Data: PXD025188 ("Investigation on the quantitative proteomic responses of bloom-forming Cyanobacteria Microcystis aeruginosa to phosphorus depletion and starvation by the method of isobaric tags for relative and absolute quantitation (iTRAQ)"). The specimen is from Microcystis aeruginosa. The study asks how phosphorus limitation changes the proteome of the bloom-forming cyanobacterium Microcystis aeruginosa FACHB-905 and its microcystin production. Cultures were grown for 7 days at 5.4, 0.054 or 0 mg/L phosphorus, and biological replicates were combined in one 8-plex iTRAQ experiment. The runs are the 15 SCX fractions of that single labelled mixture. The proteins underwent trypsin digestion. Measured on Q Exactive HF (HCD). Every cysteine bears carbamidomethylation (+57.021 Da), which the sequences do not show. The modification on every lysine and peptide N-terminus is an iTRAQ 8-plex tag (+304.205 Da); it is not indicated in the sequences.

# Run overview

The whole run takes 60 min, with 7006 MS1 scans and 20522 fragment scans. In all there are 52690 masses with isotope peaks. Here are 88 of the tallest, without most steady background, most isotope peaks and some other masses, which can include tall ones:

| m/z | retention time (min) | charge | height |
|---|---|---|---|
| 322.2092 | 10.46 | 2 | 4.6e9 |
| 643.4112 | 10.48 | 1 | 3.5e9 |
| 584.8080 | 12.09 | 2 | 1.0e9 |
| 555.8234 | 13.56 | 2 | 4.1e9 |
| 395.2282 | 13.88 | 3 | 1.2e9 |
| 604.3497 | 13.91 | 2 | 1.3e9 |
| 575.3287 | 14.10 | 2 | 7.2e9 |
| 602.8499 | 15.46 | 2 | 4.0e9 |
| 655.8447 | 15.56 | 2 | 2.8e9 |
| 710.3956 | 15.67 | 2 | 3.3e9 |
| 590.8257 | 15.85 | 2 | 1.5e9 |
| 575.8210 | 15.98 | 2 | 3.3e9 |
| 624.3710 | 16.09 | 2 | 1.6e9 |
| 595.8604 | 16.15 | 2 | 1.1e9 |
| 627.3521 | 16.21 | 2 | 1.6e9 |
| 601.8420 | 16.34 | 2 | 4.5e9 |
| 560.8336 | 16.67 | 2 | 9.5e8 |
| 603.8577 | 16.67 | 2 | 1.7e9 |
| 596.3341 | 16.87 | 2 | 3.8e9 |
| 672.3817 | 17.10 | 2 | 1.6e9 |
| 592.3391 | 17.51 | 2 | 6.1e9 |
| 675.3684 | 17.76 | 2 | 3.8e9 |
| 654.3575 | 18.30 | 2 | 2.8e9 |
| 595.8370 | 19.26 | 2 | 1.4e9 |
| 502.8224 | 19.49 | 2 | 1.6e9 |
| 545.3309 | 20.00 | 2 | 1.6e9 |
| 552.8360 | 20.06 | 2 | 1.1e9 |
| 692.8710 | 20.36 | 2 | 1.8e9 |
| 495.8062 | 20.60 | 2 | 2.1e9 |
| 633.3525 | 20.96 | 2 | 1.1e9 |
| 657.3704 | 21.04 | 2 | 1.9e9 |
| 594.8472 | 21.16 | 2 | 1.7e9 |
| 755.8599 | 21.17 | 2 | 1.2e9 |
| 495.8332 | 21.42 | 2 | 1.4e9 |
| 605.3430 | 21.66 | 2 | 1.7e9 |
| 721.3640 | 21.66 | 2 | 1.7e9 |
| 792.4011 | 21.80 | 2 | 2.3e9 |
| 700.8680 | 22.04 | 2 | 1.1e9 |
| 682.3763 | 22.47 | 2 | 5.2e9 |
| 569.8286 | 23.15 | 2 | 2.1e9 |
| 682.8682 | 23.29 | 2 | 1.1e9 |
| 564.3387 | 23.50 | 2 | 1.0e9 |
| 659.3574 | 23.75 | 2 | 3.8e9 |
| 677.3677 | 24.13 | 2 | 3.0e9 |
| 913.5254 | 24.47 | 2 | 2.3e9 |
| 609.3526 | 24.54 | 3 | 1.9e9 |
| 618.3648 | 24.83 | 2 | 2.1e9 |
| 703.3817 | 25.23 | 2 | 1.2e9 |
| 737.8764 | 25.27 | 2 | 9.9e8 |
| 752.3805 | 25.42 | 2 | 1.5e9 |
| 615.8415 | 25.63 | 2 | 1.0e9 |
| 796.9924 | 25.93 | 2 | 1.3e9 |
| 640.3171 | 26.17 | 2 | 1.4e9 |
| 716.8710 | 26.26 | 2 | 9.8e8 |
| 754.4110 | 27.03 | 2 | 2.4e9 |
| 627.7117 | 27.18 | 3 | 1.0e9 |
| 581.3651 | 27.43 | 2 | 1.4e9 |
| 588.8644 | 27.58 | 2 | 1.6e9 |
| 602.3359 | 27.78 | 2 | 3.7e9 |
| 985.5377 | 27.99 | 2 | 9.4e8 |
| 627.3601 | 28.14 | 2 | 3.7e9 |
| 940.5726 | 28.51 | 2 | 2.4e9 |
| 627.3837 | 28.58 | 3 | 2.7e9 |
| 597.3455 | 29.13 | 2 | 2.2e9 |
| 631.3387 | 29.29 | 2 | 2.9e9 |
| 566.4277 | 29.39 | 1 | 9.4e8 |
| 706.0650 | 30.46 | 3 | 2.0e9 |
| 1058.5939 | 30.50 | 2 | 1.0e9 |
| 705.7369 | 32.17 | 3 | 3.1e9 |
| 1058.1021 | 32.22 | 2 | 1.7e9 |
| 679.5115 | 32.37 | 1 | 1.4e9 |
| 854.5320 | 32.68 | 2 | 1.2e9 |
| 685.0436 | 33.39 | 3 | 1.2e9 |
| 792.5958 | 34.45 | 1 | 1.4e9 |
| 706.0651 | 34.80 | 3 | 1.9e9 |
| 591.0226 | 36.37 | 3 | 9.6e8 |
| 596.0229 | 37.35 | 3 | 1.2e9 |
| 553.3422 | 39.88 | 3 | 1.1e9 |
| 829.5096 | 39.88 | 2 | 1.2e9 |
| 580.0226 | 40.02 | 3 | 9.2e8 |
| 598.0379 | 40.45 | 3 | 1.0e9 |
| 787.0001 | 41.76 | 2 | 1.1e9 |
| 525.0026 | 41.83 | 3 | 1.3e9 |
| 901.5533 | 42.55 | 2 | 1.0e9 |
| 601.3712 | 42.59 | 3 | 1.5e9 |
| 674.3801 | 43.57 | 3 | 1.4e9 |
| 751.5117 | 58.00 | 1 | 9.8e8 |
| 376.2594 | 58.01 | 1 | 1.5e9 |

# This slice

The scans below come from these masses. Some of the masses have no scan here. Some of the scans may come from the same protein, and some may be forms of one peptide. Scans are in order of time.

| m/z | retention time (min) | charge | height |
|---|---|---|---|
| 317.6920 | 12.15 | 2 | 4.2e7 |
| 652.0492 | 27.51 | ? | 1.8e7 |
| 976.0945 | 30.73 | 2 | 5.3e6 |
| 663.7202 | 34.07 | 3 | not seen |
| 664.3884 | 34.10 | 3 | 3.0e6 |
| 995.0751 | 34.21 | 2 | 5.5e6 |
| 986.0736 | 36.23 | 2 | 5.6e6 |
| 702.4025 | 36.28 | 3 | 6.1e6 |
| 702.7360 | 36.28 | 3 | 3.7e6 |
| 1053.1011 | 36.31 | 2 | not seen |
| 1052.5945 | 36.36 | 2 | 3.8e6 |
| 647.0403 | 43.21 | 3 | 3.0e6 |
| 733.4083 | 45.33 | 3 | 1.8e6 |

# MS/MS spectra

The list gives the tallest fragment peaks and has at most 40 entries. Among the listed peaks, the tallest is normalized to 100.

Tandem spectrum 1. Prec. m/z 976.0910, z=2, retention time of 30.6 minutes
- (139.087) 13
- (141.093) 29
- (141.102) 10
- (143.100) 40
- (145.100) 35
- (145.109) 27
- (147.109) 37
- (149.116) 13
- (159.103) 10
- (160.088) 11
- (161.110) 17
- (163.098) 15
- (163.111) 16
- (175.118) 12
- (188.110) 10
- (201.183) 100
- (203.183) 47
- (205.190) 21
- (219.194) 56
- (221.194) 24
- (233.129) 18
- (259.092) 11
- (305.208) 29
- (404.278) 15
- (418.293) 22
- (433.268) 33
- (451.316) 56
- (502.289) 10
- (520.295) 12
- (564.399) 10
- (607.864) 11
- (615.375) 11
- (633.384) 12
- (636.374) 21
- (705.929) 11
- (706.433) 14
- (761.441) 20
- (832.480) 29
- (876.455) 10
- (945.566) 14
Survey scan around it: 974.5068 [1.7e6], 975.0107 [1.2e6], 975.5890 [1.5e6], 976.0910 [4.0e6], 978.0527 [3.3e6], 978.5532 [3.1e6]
Identified fragments: 451.316 is y1; 564.399 is y2; 433.268 is b1; 520.295 is b2; 633.384 is b3; 761.441 is b4; 832.480 is b5; 945.566 is b6; 502.289 is b2-H2O; 615.375 is b3-H2O; 305.208 is intact tag
Peptide: QSLQAIGVGVELK via the M+1 peak, 0.99
Protein: Extracellular solute-binding protein (MAE_25130, B0JHI3)

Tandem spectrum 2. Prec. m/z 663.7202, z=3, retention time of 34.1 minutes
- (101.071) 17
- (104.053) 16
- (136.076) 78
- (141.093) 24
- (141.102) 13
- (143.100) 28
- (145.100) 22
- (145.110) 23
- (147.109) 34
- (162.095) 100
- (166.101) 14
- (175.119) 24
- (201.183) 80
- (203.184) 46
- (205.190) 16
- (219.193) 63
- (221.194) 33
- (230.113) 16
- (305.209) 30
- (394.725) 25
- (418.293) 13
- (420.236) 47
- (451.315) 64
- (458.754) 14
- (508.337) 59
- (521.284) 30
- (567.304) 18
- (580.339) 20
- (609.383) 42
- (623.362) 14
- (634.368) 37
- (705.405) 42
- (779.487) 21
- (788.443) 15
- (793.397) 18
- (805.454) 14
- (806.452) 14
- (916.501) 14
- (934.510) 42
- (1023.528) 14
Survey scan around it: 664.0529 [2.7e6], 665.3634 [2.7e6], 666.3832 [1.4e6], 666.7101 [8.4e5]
Identified fragments: 451.315 is y1; 508.337 is y2; 609.383 is y3; 779.487 is y5; 420.236 is b1; 521.284 is b2; 634.368 is b3; 705.405 is b4; 806.452 is b5; 934.510 is b6; 788.443 is b5-H2O; 916.501 is b6-H2O; 230.113 is int. TQ; 101.071 is Imm-Q; 136.076 is Imm-Y; 305.209 is intact tag
Peptide: DTIATQLYGITGK, 0.99
Protein: Extracellular solute-binding protein (MAE_25130, B0JHI3)

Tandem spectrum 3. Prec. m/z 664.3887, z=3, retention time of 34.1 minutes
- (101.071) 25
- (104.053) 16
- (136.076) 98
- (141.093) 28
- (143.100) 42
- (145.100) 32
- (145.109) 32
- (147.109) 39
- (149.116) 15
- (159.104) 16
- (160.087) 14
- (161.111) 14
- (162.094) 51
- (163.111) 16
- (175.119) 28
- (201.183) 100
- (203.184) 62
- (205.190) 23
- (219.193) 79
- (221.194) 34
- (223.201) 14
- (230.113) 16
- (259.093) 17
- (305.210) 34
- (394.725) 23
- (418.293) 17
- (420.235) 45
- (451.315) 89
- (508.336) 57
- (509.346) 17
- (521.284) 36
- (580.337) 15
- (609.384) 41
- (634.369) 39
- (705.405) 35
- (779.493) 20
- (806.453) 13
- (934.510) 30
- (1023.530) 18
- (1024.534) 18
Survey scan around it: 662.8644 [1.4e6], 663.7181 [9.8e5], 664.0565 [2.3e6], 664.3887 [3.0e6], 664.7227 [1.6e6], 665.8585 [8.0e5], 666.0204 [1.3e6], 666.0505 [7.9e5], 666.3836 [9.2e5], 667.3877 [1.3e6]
Identified fragments: 451.315 is y1; 508.336 is y2; 609.384 is y3; 779.493 is y5; 420.235 is b1; 521.284 is b2; 634.369 is b3; 705.405 is b4; 806.453 is b5; 934.510 is b6; 101.071 is Imm-Q; 136.076 is Imm-Y; 305.210 is intact tag
Peptide: DTIATQLYGITGK via the M+2 peak, 0.99
Protein: Extracellular solute-binding protein (MAE_25130, B0JHI3)

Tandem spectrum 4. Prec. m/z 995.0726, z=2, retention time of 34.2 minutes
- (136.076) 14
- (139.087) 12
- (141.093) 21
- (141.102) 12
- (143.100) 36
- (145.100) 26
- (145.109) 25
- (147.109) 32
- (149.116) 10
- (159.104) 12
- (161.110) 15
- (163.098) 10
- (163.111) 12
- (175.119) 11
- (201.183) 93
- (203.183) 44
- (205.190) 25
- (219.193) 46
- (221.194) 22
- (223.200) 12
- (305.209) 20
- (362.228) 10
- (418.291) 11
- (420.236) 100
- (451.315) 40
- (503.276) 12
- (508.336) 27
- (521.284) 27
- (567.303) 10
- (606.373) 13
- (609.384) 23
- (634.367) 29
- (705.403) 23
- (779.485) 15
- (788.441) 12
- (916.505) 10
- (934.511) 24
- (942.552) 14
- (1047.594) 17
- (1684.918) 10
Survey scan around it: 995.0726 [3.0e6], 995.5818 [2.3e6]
The same neutral mass as scan 2, in a different charge state and at about the same time. Shared peaks include scan 2's b2, b3, b4, b6, y1, y2, y3 and y5.
Identified fragments: 451.315 is y1; 508.336 is y2; 609.384 is y3; 779.485 is y5; 942.552 is y6; 420.236 is b1; 521.284 is b2; 634.367 is b3; 705.403 is b4; 934.511 is b6; 1047.594 is b7; 503.276 is b2-H2O; 788.441 is b5-H2O; 916.505 is b6-H2O; 606.373 is a3; 136.076 is Imm-Y; 305.209 is intact tag
Peptide: DTIATQLYGITGK, 0.99
Protein: Extracellular solute-binding protein (MAE_25130, B0JHI3)

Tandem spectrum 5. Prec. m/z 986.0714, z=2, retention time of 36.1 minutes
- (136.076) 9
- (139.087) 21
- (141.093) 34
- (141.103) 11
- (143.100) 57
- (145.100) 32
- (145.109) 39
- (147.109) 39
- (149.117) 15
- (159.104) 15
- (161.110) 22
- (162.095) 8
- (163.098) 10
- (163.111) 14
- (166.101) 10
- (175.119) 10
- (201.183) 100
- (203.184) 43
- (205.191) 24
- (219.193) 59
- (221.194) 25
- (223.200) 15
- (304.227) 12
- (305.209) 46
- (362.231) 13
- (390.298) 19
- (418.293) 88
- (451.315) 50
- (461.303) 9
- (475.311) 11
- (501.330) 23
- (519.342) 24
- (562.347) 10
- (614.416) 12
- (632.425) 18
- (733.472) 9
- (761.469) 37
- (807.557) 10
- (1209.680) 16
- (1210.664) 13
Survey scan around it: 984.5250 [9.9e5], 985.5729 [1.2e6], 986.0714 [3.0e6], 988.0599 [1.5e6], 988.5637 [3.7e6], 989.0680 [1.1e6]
Identified fragments: 451.315 is y1; 1210.664 is y8; 418.293 is b1; 519.342 is b2; 632.425 is b3; 761.469 is b4; 562.347 is y2-H2O; 501.330 is b2-H2O; 614.416 is b3-H2O; 390.298 is a1; 733.472 is a4; 305.209 is intact tag
Peptide: ITLEPLASFDEK, 0.65
Protein: Extracellular solute-binding protein (MAE_25130, B0JHI3), if the peptide is right

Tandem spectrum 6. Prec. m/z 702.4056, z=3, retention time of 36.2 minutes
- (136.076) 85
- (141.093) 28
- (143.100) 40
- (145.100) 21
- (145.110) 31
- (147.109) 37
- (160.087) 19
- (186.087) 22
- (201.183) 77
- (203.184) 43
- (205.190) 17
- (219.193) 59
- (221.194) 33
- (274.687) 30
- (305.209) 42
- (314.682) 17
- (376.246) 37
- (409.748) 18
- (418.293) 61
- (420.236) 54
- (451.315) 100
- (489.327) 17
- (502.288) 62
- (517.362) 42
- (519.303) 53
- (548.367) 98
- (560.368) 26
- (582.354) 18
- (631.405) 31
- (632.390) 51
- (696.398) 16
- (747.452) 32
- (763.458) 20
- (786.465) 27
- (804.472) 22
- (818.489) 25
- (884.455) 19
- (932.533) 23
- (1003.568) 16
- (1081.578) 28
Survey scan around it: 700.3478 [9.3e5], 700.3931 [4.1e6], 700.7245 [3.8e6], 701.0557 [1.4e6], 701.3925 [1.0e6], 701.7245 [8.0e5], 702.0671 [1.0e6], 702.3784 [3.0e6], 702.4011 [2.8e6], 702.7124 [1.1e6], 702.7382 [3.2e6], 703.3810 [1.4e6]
Identified fragments: 451.315 is y1; 548.367 is y2; 274.687 is y2^2; 763.458 is y4; 420.236 is b1; 519.303 is b2; 632.390 is b3; 804.472 is b5; 1081.578 is b7; 786.465 is b5-H2O; 136.076 is Imm-Y; 305.209 is intact tag
Peptide: DVIATYNFITNPK via the M+1 peak, 0.99
Protein: Extracellular solute-binding protein (MAE_25130, B0JHI3)

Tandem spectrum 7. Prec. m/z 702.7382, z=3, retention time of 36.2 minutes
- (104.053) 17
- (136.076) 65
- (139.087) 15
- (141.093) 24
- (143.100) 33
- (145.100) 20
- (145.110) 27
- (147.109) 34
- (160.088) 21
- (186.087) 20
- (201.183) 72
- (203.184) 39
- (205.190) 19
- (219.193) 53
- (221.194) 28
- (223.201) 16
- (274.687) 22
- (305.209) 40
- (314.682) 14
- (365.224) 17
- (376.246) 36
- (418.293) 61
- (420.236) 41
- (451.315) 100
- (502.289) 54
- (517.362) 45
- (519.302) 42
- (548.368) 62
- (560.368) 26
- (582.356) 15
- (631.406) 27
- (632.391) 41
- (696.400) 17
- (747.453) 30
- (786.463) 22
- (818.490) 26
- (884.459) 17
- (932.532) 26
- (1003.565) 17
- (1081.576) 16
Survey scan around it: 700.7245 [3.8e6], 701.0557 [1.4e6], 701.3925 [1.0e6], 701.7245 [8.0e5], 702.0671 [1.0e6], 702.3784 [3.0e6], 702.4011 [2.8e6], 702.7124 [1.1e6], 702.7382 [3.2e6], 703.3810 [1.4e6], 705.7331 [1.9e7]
Identified fragments: 451.315 is y1; 548.368 is y2; 274.687 is y2^2; 420.236 is b1; 519.302 is b2; 632.391 is b3; 1081.576 is b7; 786.463 is b5-H2O; 136.076 is Imm-Y; 305.209 is intact tag
Peptide: DVIATYNFITNPK via the M+2 peak, 0.95
Protein: Extracellular solute-binding protein (MAE_25130, B0JHI3)

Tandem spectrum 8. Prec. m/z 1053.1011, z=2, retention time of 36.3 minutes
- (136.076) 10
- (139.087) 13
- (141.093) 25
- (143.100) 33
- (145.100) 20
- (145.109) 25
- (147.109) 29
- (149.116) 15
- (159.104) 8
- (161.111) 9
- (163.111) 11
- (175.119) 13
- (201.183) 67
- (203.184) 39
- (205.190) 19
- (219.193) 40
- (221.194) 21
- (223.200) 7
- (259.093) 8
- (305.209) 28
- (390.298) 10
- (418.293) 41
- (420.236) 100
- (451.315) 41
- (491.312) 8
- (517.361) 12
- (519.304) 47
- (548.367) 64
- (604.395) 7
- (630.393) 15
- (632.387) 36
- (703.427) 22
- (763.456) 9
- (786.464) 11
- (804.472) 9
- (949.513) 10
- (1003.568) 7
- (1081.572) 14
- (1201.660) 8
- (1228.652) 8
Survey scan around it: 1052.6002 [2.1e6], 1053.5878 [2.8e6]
Identified fragments: 451.315 is y1; 548.367 is y2; 763.456 is y4; 420.236 is b1; 519.304 is b2; 632.387 is b3; 703.427 is b4; 804.472 is b5; 1081.572 is b7; 1228.652 is b8; 786.464 is b5-H2O; 491.312 is a2; 604.395 is a3; 136.076 is Imm-Y; 305.209 is intact tag
Peptide: DVIATYNFITNPK via the M+1 peak, 0.99
Protein: Extracellular solute-binding protein (MAE_25130, B0JHI3)

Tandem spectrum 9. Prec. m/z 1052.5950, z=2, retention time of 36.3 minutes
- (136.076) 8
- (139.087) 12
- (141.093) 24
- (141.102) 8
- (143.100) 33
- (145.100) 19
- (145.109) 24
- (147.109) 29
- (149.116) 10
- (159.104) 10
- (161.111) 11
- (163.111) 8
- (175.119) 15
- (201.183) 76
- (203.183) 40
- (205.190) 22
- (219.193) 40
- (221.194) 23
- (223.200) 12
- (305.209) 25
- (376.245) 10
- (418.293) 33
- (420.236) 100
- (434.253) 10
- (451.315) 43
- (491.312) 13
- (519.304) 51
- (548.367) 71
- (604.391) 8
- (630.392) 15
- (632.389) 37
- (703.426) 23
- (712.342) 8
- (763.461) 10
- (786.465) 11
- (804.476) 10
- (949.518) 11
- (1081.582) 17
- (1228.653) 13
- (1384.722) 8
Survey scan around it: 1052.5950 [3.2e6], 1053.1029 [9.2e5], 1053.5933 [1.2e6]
Identified fragments: 451.315 is y1; 548.367 is y2; 763.461 is y4; 420.236 is b1; 519.304 is b2; 632.389 is b3; 703.426 is b4; 804.476 is b5; 1081.582 is b7; 1228.653 is b8; 1384.722 is y9-NH3; 786.465 is b5-H2O; 949.518 is b6-H2O; 491.312 is a2; 604.391 is a3; 136.076 is Imm-Y; 305.209 is intact tag
Peptide: DVIATYNFITNPK, 0.99
Protein: Extracellular solute-binding protein (MAE_25130, B0JHI3)

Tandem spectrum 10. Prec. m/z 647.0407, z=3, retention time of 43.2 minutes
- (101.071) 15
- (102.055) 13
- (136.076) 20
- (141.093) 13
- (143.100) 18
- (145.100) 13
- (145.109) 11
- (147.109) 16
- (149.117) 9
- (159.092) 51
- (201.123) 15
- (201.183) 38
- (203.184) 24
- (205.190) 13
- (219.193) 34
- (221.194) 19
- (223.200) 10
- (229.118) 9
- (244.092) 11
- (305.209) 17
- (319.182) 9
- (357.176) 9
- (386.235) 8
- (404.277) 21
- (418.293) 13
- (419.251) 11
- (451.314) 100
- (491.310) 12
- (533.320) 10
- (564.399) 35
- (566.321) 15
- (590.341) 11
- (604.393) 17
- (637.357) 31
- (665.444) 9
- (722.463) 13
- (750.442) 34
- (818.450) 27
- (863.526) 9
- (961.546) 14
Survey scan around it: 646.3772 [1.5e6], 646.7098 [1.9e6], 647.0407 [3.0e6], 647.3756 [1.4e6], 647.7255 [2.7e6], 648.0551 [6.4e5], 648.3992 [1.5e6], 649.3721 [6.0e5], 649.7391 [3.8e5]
Identified fragments: 451.314 is y1; 564.399 is y2; 404.277 is b1; 533.320 is b2; 590.341 is b3; 818.450 is b5; 101.071 is Imm-Q; 102.055 is Imm-E; 159.092 is Imm-W; 305.209 is intact tag
Peptide: VEGIN(+0.98)LEQWLK via the M+1 peak, 0.90
Protein: Serine/threonine protein kinase with WD40 repeats (MAE_17510, B0JW93)

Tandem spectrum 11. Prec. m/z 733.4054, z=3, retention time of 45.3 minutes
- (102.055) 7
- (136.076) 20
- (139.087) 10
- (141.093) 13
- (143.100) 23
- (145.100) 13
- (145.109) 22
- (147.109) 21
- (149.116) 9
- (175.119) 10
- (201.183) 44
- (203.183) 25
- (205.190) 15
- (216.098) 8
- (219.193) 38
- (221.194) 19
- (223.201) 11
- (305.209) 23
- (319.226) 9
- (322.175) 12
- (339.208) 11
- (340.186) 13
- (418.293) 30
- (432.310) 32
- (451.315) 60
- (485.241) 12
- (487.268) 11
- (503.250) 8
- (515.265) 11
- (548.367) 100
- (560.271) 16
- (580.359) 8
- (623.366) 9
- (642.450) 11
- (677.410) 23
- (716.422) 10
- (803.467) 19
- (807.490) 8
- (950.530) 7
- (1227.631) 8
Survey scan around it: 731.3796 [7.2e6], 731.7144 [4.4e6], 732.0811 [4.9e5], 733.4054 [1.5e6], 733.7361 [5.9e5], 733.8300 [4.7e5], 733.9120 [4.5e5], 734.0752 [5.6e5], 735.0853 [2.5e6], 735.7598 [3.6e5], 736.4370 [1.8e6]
Identified fragments: 451.315 is y1; 580.359 is y2; 677.410 is y3; 339.208 is y3^2; 418.293 is b1; 803.467 is b4; 950.530 is b5; 102.055 is Imm-E; 305.209 is intact tag
Peptide: LWQAFSQELNPEK, 0.99
Protein: Extracellular solute-binding protein (MAE_25130, B0JHI3)

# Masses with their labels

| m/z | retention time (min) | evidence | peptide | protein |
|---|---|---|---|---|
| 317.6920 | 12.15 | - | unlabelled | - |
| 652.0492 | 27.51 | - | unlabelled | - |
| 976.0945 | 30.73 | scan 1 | QSLQAIGVGVELK via the M+1 peak | Extracellular solute-binding protein (B0JHI3) |
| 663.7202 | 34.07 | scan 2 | DTIATQLYGITGK | Extracellular solute-binding protein (B0JHI3) |
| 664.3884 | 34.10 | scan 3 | DTIATQLYGITGK via the M+2 peak | Extracellular solute-binding protein (B0JHI3) |
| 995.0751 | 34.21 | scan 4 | DTIATQLYGITGK | Extracellular solute-binding protein (B0JHI3) |
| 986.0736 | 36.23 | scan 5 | ITLEPLASFDEK (uncertain) | Extracellular solute-binding protein (B0JHI3), if the peptide is right |
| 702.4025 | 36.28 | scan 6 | DVIATYNFITNPK via the M+1 peak | Extracellular solute-binding protein (B0JHI3) |
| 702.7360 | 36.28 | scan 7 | DVIATYNFITNPK via the M+2 peak | Extracellular solute-binding protein (B0JHI3) |
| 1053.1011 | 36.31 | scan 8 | DVIATYNFITNPK via the M+1 peak | Extracellular solute-binding protein (B0JHI3) |
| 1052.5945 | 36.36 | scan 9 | DVIATYNFITNPK | Extracellular solute-binding protein (B0JHI3) |
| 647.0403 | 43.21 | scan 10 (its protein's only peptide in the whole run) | VEGIN(+0.98)LEQWLK via the M+1 peak | Serine/threonine protein kinase with WD40 repeats (B0JW93) (rests on one peptide) |
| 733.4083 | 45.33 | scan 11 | LWQAFSQELNPEK | Extracellular solute-binding protein (B0JHI3) |

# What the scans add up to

- Scans 1, 2, 3, 4, 6, 7, 8, 9 and 11: 4 peptides of Extracellular solute-binding protein (MAE_25130, B0JHI3). These scans cover residues 127-139, 341-353, 425-437 and 509-521 of its 577 residues. Scan 5 may belong here too.